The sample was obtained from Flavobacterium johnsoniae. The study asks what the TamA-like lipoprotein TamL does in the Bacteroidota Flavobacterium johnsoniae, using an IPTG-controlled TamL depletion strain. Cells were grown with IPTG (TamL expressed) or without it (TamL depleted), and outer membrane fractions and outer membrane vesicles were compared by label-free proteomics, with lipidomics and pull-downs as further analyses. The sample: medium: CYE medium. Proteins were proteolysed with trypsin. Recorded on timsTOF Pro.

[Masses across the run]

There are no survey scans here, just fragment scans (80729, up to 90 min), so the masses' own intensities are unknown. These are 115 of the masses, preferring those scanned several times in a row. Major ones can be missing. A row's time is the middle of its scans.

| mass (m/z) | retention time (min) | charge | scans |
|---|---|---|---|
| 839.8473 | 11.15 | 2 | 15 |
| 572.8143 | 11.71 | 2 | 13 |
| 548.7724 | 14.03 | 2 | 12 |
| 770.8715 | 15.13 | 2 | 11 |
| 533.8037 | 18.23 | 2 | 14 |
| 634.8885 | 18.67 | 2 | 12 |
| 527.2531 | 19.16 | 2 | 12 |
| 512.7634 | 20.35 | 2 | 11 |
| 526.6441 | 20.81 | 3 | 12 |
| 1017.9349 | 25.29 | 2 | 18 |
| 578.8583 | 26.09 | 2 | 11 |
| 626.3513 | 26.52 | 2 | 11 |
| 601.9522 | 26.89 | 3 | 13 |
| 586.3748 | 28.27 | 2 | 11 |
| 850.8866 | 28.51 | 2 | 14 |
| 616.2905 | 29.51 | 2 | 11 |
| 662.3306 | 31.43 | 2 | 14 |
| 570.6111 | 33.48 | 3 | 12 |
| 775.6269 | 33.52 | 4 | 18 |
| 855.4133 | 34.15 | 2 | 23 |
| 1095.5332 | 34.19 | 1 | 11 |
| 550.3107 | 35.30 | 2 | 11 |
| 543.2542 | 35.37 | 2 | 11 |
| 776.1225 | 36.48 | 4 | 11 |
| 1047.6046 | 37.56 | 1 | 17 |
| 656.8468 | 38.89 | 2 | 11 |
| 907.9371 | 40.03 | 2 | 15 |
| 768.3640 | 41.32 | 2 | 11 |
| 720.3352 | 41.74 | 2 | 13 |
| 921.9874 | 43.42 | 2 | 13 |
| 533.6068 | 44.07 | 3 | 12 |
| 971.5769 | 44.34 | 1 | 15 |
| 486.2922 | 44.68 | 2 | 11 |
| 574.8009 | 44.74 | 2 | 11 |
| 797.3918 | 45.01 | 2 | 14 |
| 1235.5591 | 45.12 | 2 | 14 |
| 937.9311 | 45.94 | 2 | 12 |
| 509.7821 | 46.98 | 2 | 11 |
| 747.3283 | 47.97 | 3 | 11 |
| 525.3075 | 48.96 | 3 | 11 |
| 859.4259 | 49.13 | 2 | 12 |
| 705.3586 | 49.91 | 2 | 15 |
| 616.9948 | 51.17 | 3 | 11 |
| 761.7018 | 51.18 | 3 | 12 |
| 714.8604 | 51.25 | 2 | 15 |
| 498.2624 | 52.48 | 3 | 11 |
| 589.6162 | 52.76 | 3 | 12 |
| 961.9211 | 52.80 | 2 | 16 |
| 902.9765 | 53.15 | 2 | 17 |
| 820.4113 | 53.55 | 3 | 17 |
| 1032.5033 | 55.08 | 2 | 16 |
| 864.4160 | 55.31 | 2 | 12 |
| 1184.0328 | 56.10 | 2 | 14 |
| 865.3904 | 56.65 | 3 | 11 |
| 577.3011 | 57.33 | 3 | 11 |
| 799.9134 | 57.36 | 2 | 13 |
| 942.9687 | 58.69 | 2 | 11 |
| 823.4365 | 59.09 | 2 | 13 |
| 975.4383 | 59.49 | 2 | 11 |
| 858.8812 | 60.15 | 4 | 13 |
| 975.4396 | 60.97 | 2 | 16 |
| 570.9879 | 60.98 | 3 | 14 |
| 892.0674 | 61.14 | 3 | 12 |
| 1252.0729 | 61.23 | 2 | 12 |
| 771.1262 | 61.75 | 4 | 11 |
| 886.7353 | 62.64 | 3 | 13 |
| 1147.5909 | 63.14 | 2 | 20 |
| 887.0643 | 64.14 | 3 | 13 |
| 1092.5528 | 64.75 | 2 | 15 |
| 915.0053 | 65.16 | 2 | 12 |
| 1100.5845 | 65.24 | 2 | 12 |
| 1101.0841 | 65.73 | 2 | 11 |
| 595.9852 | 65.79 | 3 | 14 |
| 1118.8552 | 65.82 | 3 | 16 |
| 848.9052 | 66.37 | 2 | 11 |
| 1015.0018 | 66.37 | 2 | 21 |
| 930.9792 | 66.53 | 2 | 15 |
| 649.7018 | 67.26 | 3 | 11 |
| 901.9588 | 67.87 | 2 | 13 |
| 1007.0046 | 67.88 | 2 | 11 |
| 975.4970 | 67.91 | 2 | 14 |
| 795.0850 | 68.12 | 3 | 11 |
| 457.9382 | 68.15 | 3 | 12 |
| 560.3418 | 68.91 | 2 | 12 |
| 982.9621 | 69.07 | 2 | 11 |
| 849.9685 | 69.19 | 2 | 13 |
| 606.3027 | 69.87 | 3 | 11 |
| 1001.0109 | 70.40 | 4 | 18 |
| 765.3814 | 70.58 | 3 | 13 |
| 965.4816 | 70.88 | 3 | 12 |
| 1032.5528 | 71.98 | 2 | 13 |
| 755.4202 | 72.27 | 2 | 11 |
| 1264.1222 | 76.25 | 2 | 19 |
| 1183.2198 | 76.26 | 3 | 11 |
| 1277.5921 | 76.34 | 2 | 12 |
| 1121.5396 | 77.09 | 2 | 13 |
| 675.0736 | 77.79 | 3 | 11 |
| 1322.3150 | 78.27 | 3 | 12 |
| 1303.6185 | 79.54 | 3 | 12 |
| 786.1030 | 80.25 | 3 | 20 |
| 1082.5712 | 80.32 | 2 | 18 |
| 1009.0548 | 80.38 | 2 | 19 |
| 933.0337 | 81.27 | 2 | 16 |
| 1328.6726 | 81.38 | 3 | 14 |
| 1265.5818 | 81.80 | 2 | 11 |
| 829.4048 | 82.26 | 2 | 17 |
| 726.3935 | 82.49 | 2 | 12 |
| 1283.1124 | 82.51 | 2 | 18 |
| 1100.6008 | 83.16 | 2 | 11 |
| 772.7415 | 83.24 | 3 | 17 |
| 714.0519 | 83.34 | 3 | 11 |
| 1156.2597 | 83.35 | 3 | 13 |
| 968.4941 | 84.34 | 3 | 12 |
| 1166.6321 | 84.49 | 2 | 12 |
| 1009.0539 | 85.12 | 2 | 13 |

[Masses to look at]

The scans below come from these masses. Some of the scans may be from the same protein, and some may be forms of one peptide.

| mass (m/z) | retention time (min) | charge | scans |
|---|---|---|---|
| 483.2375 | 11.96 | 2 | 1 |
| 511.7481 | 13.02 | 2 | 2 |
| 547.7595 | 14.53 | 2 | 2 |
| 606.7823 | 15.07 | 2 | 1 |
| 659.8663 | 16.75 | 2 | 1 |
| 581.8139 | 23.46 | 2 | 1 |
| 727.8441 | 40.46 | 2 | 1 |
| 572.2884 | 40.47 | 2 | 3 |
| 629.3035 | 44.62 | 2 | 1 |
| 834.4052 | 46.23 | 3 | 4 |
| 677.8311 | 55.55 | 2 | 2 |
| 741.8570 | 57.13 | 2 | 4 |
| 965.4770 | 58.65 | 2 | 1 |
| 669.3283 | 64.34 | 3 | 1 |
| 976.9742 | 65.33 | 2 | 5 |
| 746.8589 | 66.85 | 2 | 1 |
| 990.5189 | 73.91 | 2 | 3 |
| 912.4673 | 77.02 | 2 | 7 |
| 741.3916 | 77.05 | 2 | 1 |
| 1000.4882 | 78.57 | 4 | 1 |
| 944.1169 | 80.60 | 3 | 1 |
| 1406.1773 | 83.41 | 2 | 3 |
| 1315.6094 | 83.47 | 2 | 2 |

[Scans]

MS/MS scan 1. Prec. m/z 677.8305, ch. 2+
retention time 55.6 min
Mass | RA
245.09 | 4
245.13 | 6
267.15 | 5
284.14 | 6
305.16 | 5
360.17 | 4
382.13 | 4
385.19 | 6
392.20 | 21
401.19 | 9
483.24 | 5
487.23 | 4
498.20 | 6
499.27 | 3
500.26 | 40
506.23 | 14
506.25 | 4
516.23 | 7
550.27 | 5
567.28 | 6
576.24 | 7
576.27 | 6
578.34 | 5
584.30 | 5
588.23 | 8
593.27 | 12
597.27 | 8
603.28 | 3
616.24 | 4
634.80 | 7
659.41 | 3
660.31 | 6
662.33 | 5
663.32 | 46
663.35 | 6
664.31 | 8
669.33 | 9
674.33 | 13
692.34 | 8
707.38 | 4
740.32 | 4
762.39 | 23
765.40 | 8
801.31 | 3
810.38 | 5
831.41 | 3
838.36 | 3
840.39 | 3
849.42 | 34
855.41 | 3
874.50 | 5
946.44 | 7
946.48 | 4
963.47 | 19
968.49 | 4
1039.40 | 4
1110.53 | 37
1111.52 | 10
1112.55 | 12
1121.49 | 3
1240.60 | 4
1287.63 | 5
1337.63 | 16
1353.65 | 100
Shortlist: {"PFFNSVYPNNR": "very strong, 99%"}
Protein: SusC-like TonB-dependent receptor (Fjoh_0736, A5FLZ8)
Assigned peaks:
245.13	b2
385.19	y3-H2O
392.20	b3
483.24	y4-NH3
500.26	y4
506.25	b4
576.24	b5-NH3
593.27	b5
663.32	y5
674.33	b6-H2O
692.34	b6
762.39	y6
831.41	y7-H2O
838.36	b7-NH3
849.42	y7
855.41	b7
946.44	y8-NH3
963.47	y8
1110.53	y9

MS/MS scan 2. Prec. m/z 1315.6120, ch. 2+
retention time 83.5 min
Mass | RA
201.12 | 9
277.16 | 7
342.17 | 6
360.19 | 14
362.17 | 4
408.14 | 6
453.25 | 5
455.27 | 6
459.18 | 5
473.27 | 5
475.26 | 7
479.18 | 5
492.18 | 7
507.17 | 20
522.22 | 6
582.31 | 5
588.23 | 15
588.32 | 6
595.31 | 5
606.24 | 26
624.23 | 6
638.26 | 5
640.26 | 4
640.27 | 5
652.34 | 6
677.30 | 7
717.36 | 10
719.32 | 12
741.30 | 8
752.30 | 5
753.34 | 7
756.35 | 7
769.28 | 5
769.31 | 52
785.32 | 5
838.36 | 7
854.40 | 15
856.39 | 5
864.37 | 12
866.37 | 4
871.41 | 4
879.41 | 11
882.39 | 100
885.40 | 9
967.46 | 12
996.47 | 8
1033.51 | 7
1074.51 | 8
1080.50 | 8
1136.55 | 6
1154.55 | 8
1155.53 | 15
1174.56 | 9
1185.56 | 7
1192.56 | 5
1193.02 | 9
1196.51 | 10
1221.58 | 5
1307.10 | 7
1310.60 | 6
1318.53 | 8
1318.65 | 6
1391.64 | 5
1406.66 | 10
Shortlist: {"EDDFVYLPTDPLASTSYENILGGN": "strong, 90%"}
Protein: SusC-like TonB-dependent receptor (Fjoh_0736, A5FLZ8)
Assigned peaks:
277.16	YL internal
360.19	y4
362.17	DFV internal
473.27	y5
475.26	YLPT internal
507.17	b4
588.23	b5-H2O
595.31	PTDPLA internal
606.24	b5
769.31	b6
864.37	b7-H2O
879.41	y8
882.39	b7
1080.50	b9
1154.55	y11
1307.10	precursor-NH3++

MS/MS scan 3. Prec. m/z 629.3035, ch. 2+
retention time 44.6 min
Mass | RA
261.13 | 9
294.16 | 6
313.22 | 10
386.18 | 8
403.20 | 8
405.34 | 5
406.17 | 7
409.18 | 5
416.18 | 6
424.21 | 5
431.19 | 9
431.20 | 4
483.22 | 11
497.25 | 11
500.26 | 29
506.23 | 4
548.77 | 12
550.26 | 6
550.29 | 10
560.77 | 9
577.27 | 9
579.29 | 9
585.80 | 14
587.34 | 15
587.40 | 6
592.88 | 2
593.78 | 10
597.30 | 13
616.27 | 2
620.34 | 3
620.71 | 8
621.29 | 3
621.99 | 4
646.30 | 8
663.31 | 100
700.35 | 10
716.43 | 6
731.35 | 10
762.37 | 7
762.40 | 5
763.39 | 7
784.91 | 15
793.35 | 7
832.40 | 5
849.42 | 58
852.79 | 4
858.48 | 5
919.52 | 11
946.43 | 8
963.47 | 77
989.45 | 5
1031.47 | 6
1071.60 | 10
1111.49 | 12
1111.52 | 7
Against scan 1, the neutral mass is about 97.05 Da lighter. Recurring here: scan 1's y4, y5, y6, y7 and y8.
Shortlist: {"FFNSVYPNNR": "very strong, 99%"}
Protein: SusC-like TonB-dependent receptor (Fjoh_0736, A5FLZ8)
Assigned peaks:
386.18	y3-NH3
403.20	y3
500.26	y4
577.27	b5-H2O
646.30	y5-NH3
663.31	y5
762.40	y6
832.40	y7-NH3
849.42	y7
946.43	y8-NH3
963.47	y8

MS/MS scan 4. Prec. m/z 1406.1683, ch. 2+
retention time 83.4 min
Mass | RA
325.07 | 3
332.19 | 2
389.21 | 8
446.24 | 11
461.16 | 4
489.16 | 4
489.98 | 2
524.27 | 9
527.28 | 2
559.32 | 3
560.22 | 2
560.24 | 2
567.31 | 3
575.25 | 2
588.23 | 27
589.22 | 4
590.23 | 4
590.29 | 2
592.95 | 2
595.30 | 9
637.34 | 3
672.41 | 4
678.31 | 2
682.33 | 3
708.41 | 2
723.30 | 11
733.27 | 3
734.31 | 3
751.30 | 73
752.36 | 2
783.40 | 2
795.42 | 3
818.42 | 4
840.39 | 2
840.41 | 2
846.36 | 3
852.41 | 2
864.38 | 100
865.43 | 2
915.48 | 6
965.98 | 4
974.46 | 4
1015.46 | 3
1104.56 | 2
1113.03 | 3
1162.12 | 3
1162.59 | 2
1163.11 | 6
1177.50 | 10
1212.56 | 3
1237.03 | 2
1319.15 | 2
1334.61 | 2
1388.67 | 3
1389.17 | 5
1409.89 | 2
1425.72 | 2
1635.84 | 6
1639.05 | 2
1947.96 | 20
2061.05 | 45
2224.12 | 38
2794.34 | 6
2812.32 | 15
Shortlist: {"(-18.01)-EDDFVYLPTDPLASTSYENILGGNAK": "weak, 40%", "another sequence or form": "weak, 60%"}
Protein: SusC-like TonB-dependent receptor (Fjoh_0736, A5FLZ8), if the peptide is right
Assigned peaks:
332.19	y3
389.21	y4
446.24	y5
489.16	b4
559.32	y6
560.24	a5
588.23	b5
672.41	y7
723.30	a6
733.27	b6-H2O
751.30	b6
846.36	b7-H2O
864.38	b7
915.48	y9
965.98	y19-NH3++
1177.50	b10
1947.96	y19
2061.05	y20
2224.12	y21

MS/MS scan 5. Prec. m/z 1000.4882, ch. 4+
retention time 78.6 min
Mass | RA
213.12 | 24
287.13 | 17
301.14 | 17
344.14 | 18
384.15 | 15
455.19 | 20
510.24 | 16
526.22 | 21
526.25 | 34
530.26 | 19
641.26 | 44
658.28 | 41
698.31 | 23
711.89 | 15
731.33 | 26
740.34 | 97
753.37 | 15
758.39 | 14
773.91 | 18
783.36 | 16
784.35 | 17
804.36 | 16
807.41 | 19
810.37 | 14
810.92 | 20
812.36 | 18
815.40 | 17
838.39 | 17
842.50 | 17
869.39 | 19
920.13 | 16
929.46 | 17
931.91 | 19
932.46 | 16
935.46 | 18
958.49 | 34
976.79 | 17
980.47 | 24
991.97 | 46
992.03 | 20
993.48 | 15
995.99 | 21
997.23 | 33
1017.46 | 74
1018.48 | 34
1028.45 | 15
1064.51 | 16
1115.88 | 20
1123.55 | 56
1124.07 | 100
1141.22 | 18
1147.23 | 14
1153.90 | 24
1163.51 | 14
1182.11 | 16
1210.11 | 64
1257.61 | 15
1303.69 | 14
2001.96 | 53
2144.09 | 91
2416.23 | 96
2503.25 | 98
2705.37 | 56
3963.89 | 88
Shortlist: {"TGAGNAADPYVYNTTSGITQTSSINSHDWFGALINLNK": "weak, 60%", "another sequence or form": "weak, 40%"}
Protein: SusC-like TonB-dependent receptor (Fjoh_0736, A5FLZ8), if the peptide is right
Assigned peaks:
287.13	b4
384.15	b5-NH3
455.19	b6-NH3
526.22	b7-NH3
641.26	b8-NH3
658.28	b8
842.50	y8
958.49	y17++
995.99	precursor-H2O++++
1017.46	b11
1064.51	y19-NH3++
1123.55	y20++
1163.51	b12-NH3
2416.23	y22
2503.25	y23
2705.37	y25

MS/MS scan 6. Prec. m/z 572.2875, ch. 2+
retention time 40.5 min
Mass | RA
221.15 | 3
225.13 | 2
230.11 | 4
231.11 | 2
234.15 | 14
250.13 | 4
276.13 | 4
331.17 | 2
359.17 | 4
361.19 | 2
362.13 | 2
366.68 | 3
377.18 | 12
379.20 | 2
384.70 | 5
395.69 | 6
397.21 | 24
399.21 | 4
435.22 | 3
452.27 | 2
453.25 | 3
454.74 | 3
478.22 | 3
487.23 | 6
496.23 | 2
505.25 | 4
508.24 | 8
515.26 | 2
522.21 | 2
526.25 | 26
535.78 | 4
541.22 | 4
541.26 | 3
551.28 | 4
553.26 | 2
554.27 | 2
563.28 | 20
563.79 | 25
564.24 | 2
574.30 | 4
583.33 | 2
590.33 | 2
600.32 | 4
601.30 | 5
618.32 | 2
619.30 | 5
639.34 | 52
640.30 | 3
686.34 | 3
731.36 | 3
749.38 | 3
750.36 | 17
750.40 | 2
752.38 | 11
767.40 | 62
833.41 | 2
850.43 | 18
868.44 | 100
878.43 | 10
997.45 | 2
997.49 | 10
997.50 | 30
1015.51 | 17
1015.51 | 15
Shortlist: {"GAFTQLEYSK": "very strong, 99%"}
Protein: SusC-like TonB-dependent receptor (Fjoh_0736, A5FLZ8)
Assigned peaks:
230.11	TQ internal
234.15	y2
276.13	b3
359.17	b4-H2O
377.18	b4
379.20	y3-H2O
397.21	y3
487.23	b5-H2O
505.25	b5
508.24	y4-H2O
526.25	y4
563.28	precursor-H2O++
563.79	precursor-H2O++ 13C
590.33	a6
600.32	b6-H2O
601.30	b6-NH3
618.32	b6
639.34	y5
749.38	y6-H2O
750.36	y6-NH3
767.40	y6
850.43	y7-H2O
868.44	y7
997.45	b9
997.50	y8-H2O
1015.51	y8

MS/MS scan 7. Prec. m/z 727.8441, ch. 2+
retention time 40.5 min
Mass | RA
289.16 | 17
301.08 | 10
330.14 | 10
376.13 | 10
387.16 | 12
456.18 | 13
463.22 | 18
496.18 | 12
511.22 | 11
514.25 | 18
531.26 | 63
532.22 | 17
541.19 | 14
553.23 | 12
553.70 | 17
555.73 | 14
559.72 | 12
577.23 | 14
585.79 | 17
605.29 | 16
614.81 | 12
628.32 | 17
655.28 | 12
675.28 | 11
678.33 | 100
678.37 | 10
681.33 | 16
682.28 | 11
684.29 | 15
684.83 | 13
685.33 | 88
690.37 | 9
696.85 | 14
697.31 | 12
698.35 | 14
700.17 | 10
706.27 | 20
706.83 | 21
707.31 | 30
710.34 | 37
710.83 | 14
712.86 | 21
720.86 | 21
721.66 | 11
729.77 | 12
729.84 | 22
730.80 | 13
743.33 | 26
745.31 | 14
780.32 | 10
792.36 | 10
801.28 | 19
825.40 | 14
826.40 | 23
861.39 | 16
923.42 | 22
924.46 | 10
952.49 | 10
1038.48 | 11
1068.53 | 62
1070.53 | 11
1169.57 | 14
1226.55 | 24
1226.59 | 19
Shortlist: {"NNGTGSVFFNGANR": "very strong, 99%"}
Protein: SusC-like TonB-dependent receptor (Fjoh_0736, A5FLZ8)
Assigned peaks:
289.16	y2
330.14	NGTG internal
387.16	b4
531.26	y5
605.29	y12-NH3++
678.33	y6
825.40	y7
924.46	y8
1038.48	b10
1068.53	y10
1169.57	y11
1226.59	y12

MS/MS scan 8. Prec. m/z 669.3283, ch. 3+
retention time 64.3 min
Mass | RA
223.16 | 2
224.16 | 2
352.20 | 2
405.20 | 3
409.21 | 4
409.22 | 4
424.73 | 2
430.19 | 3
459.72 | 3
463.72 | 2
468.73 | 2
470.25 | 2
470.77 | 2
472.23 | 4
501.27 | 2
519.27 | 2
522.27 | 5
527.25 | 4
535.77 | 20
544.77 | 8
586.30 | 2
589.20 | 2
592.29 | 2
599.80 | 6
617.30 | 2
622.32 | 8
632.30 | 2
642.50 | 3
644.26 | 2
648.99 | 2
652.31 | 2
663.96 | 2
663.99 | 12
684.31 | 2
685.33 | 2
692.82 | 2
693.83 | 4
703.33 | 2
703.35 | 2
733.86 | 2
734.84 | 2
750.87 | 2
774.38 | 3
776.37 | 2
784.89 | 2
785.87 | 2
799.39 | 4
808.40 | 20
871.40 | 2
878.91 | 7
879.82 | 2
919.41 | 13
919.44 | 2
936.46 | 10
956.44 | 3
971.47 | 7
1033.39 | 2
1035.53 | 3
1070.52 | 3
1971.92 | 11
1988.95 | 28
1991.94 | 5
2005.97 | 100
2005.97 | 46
Shortlist: {"HLTSTYAT(-18.01)NVQWNVFDK": "strong, 85%", "another sequence or form": "very weak, 15%"}
Protein: SusC-like TonB-dependent receptor (Fjoh_0736, A5FLZ8)
Assigned peaks:
223.16	a2
352.20	b3
409.21	y3
459.72	y7-H2O++
468.73	y7++
522.27	b5-H2O
527.25	b10-NH3++
535.77	b10++
599.80	b11++
622.32	y5
685.33	b6-H2O
703.35	b6
733.86	y12++
774.38	b7
799.39	b14++
808.40	y6
919.44	y7-NH3
936.46	y7
971.47	b9
1035.53	y8
1070.52	b10
2005.97	precursor

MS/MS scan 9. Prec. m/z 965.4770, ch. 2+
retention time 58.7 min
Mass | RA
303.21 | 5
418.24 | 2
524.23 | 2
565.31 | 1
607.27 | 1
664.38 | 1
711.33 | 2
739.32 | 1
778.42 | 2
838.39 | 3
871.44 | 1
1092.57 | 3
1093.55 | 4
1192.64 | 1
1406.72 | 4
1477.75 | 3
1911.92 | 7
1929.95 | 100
Shortlist: {"TSTYATNVQWNVFDKR": "very strong, 99%"}
Protein: SusC-like TonB-dependent receptor (Fjoh_0736, A5FLZ8)
Assigned peaks:
303.21	y2
418.24	y3
524.23	b5
565.31	y4
607.27	b6-H2O
664.38	y5
711.33	a7
739.32	b7
778.42	y6
838.39	b8
871.44	y14++
1092.57	y8
1406.72	y11
1477.75	y12
1929.95	precursor

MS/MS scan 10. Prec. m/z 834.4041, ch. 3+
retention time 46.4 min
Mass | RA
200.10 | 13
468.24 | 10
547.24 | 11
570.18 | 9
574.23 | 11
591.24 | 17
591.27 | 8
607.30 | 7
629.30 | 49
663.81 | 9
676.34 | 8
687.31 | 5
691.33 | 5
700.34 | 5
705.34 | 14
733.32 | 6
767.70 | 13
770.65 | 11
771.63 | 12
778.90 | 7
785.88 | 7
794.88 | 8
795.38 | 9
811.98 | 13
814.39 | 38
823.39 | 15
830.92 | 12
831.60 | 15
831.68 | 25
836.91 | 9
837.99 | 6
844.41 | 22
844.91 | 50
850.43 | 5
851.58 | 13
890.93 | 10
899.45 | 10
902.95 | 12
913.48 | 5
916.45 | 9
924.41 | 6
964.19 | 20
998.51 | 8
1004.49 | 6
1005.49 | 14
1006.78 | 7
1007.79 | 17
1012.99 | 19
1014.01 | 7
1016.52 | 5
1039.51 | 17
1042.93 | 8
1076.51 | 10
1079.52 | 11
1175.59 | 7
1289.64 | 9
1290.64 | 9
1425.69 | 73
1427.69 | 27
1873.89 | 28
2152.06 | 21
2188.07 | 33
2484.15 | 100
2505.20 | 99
Shortlist: {"AGANYNINEKHNVYVNAGFYSR": "very strong, 99%"}
Protein: SusC-like TonB-dependent receptor (Fjoh_0736, A5FLZ8)
Assigned peaks:
200.10	b3
574.23	b6-NH3
591.24	b6
629.30	y5
663.81	b12++
687.31	b7-NH3
700.34	y6
705.34	y12-NH3++
785.88	b14-H2O++
794.88	b14++
795.38	b14++ 13C
814.39	y7
844.41	b15++
890.93	y15-NH3++
899.45	y15++
1004.49	y17-NH3++
1012.99	y17++
1076.51	y9
1175.59	y10
1289.64	y11
1290.64	y11 13C
1425.69	b13
2188.07	y18

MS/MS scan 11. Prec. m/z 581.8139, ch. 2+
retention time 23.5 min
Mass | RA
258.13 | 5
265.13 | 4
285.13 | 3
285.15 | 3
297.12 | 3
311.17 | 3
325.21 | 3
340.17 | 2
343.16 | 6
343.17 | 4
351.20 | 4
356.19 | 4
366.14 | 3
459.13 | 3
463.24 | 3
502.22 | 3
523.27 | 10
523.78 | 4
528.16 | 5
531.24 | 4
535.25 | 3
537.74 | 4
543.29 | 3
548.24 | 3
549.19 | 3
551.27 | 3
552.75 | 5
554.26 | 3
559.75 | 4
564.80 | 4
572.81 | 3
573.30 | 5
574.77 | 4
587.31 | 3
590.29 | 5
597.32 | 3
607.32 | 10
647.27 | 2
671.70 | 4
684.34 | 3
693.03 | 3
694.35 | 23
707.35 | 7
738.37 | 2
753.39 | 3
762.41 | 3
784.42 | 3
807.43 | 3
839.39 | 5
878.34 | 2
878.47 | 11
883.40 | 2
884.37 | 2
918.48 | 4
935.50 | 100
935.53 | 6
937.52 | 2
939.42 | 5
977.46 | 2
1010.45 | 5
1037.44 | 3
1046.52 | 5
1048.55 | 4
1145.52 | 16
Shortlist: {"VQGAISQQGFK": "very strong, 99%"}
Protein: SusC-like TonB-dependent receptor (Fjoh_0736, A5FLZ8)
Assigned peaks:
285.15	b3
351.20	y3
356.19	b4
523.27	y10-H2O++
572.81	precursor-H2O++
573.30	precursor-NH3++
590.29	y5-NH3
607.32	y5
694.35	y6
807.43	y7
878.47	y8
918.48	y9-NH3
935.50	y9
1046.52	y10-NH3

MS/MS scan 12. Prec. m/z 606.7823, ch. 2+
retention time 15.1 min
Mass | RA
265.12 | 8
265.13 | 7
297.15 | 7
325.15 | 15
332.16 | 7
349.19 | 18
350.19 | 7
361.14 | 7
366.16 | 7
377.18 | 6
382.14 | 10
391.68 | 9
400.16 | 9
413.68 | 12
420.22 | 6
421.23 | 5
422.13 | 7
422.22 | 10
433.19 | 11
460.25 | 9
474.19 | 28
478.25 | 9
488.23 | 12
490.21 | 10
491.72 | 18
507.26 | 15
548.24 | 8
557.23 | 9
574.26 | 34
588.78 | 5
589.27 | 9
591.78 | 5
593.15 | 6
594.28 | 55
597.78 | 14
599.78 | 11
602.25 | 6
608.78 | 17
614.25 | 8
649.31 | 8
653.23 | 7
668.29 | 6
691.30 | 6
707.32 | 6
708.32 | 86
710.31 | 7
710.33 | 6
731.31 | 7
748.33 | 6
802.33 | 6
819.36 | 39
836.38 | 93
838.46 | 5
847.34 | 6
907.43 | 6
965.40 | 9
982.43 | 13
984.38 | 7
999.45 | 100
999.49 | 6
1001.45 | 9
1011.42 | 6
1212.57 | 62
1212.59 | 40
Shortlist: {"GGVYQNSSSTGR": "very strong, 99%"}
Protein: SusC-like TonB-dependent receptor (Fjoh_0736, A5FLZ8)
Assigned peaks:
377.18	b4
420.22	y4
491.72	y9-NH3++
507.26	y5
594.28	y6
597.78	precursor-H2O++
602.25	b6-NH3
691.30	y7-NH3
708.32	y7
819.36	y8-NH3
836.38	y8
982.43	y9-NH3
999.45	y9

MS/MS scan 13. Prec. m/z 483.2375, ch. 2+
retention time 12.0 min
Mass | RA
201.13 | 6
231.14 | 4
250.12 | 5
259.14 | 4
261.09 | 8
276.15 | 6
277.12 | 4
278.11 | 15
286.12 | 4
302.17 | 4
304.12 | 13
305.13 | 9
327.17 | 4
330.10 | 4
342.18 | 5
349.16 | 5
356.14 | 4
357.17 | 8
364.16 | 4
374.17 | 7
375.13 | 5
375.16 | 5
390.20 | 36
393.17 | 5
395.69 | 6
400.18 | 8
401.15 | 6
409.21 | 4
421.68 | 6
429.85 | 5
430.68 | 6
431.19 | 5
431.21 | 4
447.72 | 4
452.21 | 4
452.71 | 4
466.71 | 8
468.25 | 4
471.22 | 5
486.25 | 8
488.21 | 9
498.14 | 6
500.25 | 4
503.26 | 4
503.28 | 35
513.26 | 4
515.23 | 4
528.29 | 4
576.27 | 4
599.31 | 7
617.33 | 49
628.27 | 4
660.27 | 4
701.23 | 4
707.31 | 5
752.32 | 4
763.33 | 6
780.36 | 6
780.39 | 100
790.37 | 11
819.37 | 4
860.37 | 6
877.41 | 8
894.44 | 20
Shortlist: {"ANYNINEK": "very strong, 99%"}
Protein: SusC-like TonB-dependent receptor (Fjoh_0736, A5FLZ8)
Assigned peaks:
250.12	NY-CO internal
276.15	y2
278.11	NY internal
342.18	NIN internal
349.16	b3
390.20	y3
447.72	y7++
471.22	NINE internal
486.25	y4-NH3
503.28	y4
576.27	b5
599.31	y5-H2O
617.33	y5
780.39	y6
819.37	b7
877.41	y7-NH3
894.44	y7

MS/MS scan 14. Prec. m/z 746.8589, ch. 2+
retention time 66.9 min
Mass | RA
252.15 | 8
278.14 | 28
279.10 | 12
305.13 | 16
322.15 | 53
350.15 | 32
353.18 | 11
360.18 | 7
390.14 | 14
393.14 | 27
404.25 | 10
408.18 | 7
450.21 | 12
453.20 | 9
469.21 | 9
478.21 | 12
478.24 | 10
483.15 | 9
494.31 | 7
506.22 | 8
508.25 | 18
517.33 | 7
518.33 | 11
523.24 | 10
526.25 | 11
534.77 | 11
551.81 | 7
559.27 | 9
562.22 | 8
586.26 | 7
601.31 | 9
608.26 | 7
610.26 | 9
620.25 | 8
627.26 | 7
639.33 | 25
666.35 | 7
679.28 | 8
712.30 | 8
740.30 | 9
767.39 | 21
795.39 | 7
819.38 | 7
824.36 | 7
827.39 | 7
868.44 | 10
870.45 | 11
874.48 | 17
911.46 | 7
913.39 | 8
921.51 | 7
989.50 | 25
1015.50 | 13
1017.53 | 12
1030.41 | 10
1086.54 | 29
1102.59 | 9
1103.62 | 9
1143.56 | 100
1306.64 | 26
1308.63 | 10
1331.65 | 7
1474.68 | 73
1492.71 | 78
Relative to scan 6, this peptide measures about 349.14 Da heavier. Shared peaks include that scan's y4, y5, y6, y7 and y8.
Shortlist: {"WYGAFTQLEYSK": "very strong, 99%"}
Protein: SusC-like TonB-dependent receptor (Fjoh_0736, A5FLZ8)
Assigned peaks:
322.15	a2
350.15	b2
450.21	a4
478.21	b4
508.25	y4-H2O
526.25	y4
534.77	y9-H2O++
639.33	y5
767.39	y6
868.44	y7
1015.50	y8
1086.54	y9
1143.56	y10
1306.64	y11
1492.71	precursor

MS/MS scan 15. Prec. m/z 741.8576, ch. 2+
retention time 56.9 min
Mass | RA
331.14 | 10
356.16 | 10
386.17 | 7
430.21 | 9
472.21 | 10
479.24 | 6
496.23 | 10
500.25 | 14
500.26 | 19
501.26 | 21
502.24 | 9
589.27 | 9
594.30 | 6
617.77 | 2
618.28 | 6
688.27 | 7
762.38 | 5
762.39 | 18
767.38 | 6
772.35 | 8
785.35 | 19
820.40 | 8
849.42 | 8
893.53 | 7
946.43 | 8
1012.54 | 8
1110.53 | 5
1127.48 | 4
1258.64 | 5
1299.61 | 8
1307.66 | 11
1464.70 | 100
Against scan 1, this peptide measures about 128.05 Da heavier. The peaks in common include that scan's y4, y6, y7 and y9. Moved by the same mass: scan 1's b6 to 820.40 (b7 here).
Shortlist: {"QPFFNSVYPNNR": "strong, 90%"}
Protein: SusC-like TonB-dependent receptor (Fjoh_0736, A5FLZ8)
Assigned peaks:
356.16	b3-NH3
500.26	y4
502.24	b4-H2O
762.39	y6
820.40	b7
849.42	y7
946.43	y8-NH3
1110.53	y9

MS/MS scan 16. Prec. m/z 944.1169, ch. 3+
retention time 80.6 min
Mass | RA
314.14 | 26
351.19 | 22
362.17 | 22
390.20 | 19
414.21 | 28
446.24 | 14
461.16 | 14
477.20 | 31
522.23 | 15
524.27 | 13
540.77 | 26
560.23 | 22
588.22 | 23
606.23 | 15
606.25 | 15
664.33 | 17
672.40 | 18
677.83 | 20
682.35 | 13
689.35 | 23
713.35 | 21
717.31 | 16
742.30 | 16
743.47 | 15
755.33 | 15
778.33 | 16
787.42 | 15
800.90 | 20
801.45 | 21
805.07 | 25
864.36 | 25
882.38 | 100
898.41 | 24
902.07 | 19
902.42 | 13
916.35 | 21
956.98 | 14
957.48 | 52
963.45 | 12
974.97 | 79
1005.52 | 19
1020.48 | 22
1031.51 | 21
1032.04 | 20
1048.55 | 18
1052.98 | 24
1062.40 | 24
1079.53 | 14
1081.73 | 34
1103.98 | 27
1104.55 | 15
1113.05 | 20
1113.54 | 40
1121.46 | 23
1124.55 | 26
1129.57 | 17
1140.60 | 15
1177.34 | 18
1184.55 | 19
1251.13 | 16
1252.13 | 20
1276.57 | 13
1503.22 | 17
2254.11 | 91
Shortlist: {"EDDFVYLPTDPLASTSYEN(+0.98)ILGGNAK": "very weak, 20%", "EDDFVYLPTDPLASTSYENILGGN(+0.98)AK": "very weak, 10%", "another sequence or form": "moderate, 70%"}
Protein: SusC-like TonB-dependent receptor (Fjoh_0736, A5FLZ8), if the peptide is right
Assigned peaks (top candidate):
446.24	y5
524.27	PTDPL internal
606.23	b5
672.40	y7
677.83	y13++
713.35	y14++
787.42	y8
864.36	b7-H2O
882.38	b7
974.97	y19++
1031.51	y20++
1079.53	y10
1104.55	y21-NH3++
1113.05	y21++
1113.54	y21++ 13C

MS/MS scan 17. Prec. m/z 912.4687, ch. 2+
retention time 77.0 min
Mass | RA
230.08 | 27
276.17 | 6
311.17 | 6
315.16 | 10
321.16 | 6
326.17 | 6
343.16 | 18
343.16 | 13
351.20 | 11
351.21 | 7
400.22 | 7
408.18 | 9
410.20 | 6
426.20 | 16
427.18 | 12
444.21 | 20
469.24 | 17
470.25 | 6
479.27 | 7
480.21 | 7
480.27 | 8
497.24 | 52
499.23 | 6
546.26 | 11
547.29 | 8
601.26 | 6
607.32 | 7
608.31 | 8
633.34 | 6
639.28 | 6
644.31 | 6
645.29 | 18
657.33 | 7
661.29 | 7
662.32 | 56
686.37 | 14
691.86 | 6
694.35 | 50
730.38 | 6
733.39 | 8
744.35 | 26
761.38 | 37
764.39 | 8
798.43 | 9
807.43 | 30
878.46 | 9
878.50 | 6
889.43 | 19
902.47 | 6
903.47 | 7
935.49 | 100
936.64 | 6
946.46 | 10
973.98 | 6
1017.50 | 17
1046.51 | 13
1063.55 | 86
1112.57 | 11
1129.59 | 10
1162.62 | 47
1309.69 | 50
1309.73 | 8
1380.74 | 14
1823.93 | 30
Shortlist: {"NDLTAFVQGAISQQGFK": "weak, 50%", "DNLTAFVQGAISQQGFK": "weak, 40%"}
Assigned peaks (top candidate):
230.08	b2
276.17	y2-H2O
315.16	a3
343.16	b3
351.21	y3
400.22	AISQ internal
426.20	b4-H2O
427.18	b4-NH3
444.21	b4
479.27	y4
497.24	b5-H2O
607.32	y5
644.31	b6-H2O
645.29	b6-NH3
662.32	b6
694.35	y6
733.39	a7
744.35	b7-NH3
761.38	b7
807.43	y7
878.46	y8
889.43	b8
903.47	precursor-H2O++
935.49	y9
946.46	b9
1017.50	b10
1046.51	y10-NH3
1063.55	y10
1112.57	b11-H2O
1162.62	y11
1309.69	y12
1380.74	y13
1823.93	precursor

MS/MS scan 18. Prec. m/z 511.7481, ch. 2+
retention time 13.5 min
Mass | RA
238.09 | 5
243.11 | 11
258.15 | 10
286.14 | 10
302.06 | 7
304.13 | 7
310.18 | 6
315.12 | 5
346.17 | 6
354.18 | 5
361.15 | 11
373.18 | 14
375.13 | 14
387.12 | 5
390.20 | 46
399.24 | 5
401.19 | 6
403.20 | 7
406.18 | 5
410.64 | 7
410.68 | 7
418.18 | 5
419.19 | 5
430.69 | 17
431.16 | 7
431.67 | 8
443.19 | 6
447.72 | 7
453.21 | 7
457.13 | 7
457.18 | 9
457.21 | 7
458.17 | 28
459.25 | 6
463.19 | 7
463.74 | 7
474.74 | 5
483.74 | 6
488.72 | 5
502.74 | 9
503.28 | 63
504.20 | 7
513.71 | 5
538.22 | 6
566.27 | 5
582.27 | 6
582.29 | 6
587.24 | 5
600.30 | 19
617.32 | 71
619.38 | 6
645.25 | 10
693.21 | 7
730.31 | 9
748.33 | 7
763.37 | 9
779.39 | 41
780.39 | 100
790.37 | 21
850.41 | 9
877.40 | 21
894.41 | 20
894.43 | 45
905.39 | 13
Relative to scan 13, the neutral mass is about 57.02 Da heavier. Recurring here: that scan's y3, y4, y5, y6, y7 and y7++. Moved by the same mass: that scan's b3 to 406.18 (b4 here).
Shortlist: {"GANYNINEK": "very strong, 99%"}
Protein: SusC-like TonB-dependent receptor (Fjoh_0736, A5FLZ8)
Assigned peaks:
243.11	b3
258.15	y2-H2O
390.20	y3
406.18	b4
447.72	y7++
502.74	precursor-H2O++
503.28	y4
600.30	y5-NH3
617.32	y5
730.31	b7-NH3
780.39	y6
877.40	y7-NH3
894.43	y7

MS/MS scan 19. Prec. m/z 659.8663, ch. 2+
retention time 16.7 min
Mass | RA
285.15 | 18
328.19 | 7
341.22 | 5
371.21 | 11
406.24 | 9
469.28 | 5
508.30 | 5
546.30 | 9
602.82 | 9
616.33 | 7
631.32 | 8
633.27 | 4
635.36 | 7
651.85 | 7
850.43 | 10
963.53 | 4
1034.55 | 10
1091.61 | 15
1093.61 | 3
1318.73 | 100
Relative to scan 11, this peptide measures about 156.10 Da heavier. Shared peaks include that scan's b3. Shifted by that mass: scan 11's y7 to 963.53 (y8 here), y8 to 1034.55 (y9 here), y9 to 1091.61 (y10 here).
Shortlist: {"VQGAISQQGFKR": "strong, 90%"}
Protein: SusC-like TonB-dependent receptor (Fjoh_0736, A5FLZ8)
Assigned peaks:
285.15	b3
469.28	b5
546.30	y10++
635.36	y5
963.53	y8
1034.55	y9
1091.61	y10

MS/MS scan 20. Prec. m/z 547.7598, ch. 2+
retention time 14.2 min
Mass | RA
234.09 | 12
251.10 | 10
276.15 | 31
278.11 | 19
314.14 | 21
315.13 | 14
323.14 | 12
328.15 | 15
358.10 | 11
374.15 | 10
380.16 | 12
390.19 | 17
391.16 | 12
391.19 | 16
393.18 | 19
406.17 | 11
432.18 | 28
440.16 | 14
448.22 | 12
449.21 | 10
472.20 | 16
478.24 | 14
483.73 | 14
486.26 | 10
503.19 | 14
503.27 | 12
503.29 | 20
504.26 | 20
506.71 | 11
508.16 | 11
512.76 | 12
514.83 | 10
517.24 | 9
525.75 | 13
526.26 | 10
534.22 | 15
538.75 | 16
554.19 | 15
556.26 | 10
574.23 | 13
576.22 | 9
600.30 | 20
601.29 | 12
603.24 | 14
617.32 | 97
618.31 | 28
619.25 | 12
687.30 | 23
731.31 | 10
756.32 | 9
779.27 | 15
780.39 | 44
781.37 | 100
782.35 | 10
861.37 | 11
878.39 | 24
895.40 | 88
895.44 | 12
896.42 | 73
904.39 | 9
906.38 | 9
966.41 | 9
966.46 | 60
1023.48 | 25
Shortlist: {"AGANYNIN(+0.98)EK": "moderate, 65%", "AGAN(+0.98)YNINEK": "very weak, 20%", "AGANYN(+0.98)INEK": "very weak, 10%"}
Protein: SusC-like TonB-dependent receptor (Fjoh_0736, A5FLZ8)
Assigned peaks (top candidate):
276.15	y2
278.11	NY internal
314.14	b4
374.15	y3-NH3
391.19	y3
406.17	GANY internal
448.22	y7++
472.20	NIN(+0.98)E internal
483.73	y8++
486.26	y4-H2O
504.26	y4
538.75	precursor-H2O++
574.23	b6-NH3
600.30	y5-H2O
601.29	y5-NH3
618.31	y5
687.30	b7-NH3
781.37	y6
878.39	y7-NH3
895.40	y7
966.46	y8
1023.48	y9

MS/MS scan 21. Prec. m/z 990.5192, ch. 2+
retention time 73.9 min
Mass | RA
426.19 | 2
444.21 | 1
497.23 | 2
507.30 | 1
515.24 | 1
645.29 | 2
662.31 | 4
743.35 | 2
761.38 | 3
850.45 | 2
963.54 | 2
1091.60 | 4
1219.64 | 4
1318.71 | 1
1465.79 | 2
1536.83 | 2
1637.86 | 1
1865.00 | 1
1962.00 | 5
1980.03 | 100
Shortlist: {"DNLTAFVQGAISQQGFKR": "moderate, 70%", "NDLTAFVQGAISQQGFKR": "very weak, 30%"}
Protein: SusC-like TonB-dependent receptor (Fjoh_0736, A5FLZ8), if the peptide is right
Assigned peaks (top candidate):
426.19	b4-H2O
444.21	b4
497.23	b5-H2O
507.30	y4
515.24	b5
645.29	b6-NH3
662.31	b6
761.38	b7
850.45	y7
963.54	y8
1091.60	y10
1219.64	y11
1318.71	y12
1465.79	y13
1536.83	y14
1637.86	y15
1865.00	y17
1980.03	precursor

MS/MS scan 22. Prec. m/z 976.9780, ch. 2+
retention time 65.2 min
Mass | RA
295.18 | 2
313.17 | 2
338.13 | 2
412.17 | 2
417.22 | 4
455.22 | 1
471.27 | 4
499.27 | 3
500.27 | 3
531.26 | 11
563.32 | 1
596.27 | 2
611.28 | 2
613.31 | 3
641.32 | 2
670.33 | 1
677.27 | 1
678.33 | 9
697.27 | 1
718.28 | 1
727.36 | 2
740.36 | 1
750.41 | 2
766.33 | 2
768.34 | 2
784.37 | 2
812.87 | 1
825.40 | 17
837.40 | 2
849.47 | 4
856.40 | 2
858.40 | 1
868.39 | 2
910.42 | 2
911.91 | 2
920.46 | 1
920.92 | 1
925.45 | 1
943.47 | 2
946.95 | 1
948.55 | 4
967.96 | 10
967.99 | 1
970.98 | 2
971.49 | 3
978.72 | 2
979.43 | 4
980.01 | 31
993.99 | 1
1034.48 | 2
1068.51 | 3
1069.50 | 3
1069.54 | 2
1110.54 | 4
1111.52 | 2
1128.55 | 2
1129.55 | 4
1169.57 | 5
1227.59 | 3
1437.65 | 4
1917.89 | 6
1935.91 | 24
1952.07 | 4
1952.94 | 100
Relative to scan 7, this peptide measures about 498.27 Da heavier. Recurring here: scan 7's y5, y6, y7, y10 and y11.
Shortlist: {"IQAWNNGTGSVFFNGANR": "very strong, 99%"}
Protein: SusC-like TonB-dependent receptor (Fjoh_0736, A5FLZ8)
Assigned peaks:
295.18	b3-H2O
417.22	y4
471.27	a4
499.27	b4
531.26	y5
596.27	b5-NH3
613.31	b5
678.33	y6
727.36	b6
784.37	b7
825.40	y7
856.40	y16++
868.39	b8-NH3
911.91	y17-NH3++
967.96	precursor-H2O++
1068.51	y10
1110.54	b11-H2O
1111.52	b11-NH3
1128.55	b11
1169.57	y11
1437.65	y14-NH3
1952.94	precursor

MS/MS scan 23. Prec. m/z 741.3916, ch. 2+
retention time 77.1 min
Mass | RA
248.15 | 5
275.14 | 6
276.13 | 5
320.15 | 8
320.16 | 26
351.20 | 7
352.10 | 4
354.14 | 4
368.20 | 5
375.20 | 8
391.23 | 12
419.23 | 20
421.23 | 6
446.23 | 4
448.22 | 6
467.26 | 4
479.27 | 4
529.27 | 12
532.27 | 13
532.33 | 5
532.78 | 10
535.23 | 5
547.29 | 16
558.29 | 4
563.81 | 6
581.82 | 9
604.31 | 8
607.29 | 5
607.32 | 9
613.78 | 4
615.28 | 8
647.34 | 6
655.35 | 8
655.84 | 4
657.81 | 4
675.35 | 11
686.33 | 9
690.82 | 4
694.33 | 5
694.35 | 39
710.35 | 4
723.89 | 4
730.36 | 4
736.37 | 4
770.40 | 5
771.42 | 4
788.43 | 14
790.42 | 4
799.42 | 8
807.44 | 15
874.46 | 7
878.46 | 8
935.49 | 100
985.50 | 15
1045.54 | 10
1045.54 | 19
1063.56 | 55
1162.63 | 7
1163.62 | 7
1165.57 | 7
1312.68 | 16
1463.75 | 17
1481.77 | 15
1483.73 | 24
Compared with scan 11, the neutral mass is about 319.16 Da heavier. The peaks in common include that scan's y3, y5, y6, y7, y8 and y9. Shifted by that mass: scan 11's b3 to 604.31 (b6 here), b4 to 675.35 (b7 here).
Shortlist: {"TAFVQGAISQQGFK": "very strong, 99%"}
Protein: SusC-like TonB-dependent receptor (Fjoh_0736, A5FLZ8)
Assigned peaks:
320.16	b3
351.20	y3
375.20	FVQ internal
391.23	a4
419.23	b4
479.27	y4
529.27	b5-H2O
532.27	y10++
547.29	b5
581.82	y11++
604.31	b6
607.32	y5
655.35	y12++
675.35	b7
694.35	y6
771.42	b8-NH3
788.43	b8
790.42	y7-NH3
807.44	y7
878.46	y8
935.49	y9
985.50	b10-H2O
1045.54	y10-H2O
1063.56	y10
1162.63	y11
1481.77	precursor

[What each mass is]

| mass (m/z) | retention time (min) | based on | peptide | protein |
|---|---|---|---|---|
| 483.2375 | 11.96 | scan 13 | ANYNINEK | SusC-like TonB-dependent receptor (A5FLZ8) |
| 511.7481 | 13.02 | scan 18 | GANYNINEK | SusC-like TonB-dependent receptor (A5FLZ8) |
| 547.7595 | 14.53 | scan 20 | AGANYNIN(+0.98)EK (site uncertain) | SusC-like TonB-dependent receptor (A5FLZ8) |
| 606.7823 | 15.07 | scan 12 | GGVYQNSSSTGR | SusC-like TonB-dependent receptor (A5FLZ8) |
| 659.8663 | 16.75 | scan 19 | VQGAISQQGFKR | SusC-like TonB-dependent receptor (A5FLZ8) |
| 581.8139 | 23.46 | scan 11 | VQGAISQQGFK | SusC-like TonB-dependent receptor (A5FLZ8) |
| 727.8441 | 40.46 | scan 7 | NNGTGSVFFNGANR | SusC-like TonB-dependent receptor (A5FLZ8) |
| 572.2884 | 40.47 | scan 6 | GAFTQLEYSK | SusC-like TonB-dependent receptor (A5FLZ8) |
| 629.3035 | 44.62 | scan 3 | FFNSVYPNNR | SusC-like TonB-dependent receptor (A5FLZ8) |
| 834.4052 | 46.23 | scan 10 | AGANYNINEKHNVYVNAGFYSR | SusC-like TonB-dependent receptor (A5FLZ8) |
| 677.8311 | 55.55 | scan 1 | PFFNSVYPNNR | SusC-like TonB-dependent receptor (A5FLZ8) |
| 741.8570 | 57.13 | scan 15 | QPFFNSVYPNNR | SusC-like TonB-dependent receptor (A5FLZ8) |
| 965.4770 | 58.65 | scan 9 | TSTYATNVQWNVFDKR | SusC-like TonB-dependent receptor (A5FLZ8) |
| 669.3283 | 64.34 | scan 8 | HLTSTYAT(-18.01)NVQWNVFDK | SusC-like TonB-dependent receptor (A5FLZ8) |
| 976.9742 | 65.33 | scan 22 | IQAWNNGTGSVFFNGANR | SusC-like TonB-dependent receptor (A5FLZ8) |
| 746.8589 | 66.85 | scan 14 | WYGAFTQLEYSK | SusC-like TonB-dependent receptor (A5FLZ8) |
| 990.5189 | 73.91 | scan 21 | DNLTAFVQGAISQQGFKR (uncertain) | SusC-like TonB-dependent receptor (A5FLZ8), if the peptide is right |
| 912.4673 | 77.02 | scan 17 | NDLTAFVQGAISQQGFK (only a guess) | - |
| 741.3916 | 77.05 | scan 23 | TAFVQGAISQQGFK | SusC-like TonB-dependent receptor (A5FLZ8) |
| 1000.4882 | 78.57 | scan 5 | TGAGNAADPYVYNTTSGITQTSSINSHDWFGALINLNK (uncertain) | SusC-like TonB-dependent receptor (A5FLZ8), if the peptide is right |
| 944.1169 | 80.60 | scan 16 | EDDFVYLPTDPLASTSYEN(+0.98)ILGGNAK (only a guess) | SusC-like TonB-dependent receptor (A5FLZ8), if the peptide is right |
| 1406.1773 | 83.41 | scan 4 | (-18.01)-EDDFVYLPTDPLASTSYENILGGNAK (only a guess) | SusC-like TonB-dependent receptor (A5FLZ8), if the peptide is right |
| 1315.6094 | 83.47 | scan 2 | EDDFVYLPTDPLASTSYENILGGN | SusC-like TonB-dependent receptor (A5FLZ8) |

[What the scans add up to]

- Scans 1, 2, 3, 6, 7, 8, 9, 10, 11, 12, 13, 14, 15, 18, 19, 20, 22 and 23: 18 peptides of SusC-like TonB-dependent receptor (Fjoh_0736, A5FLZ8). These scans cover residues 426-443, 449-460, 546-563, 578-589, 593-631 and 634-667 of its 942 residues. Scans 4, 5, 16 and 21 may belong here too.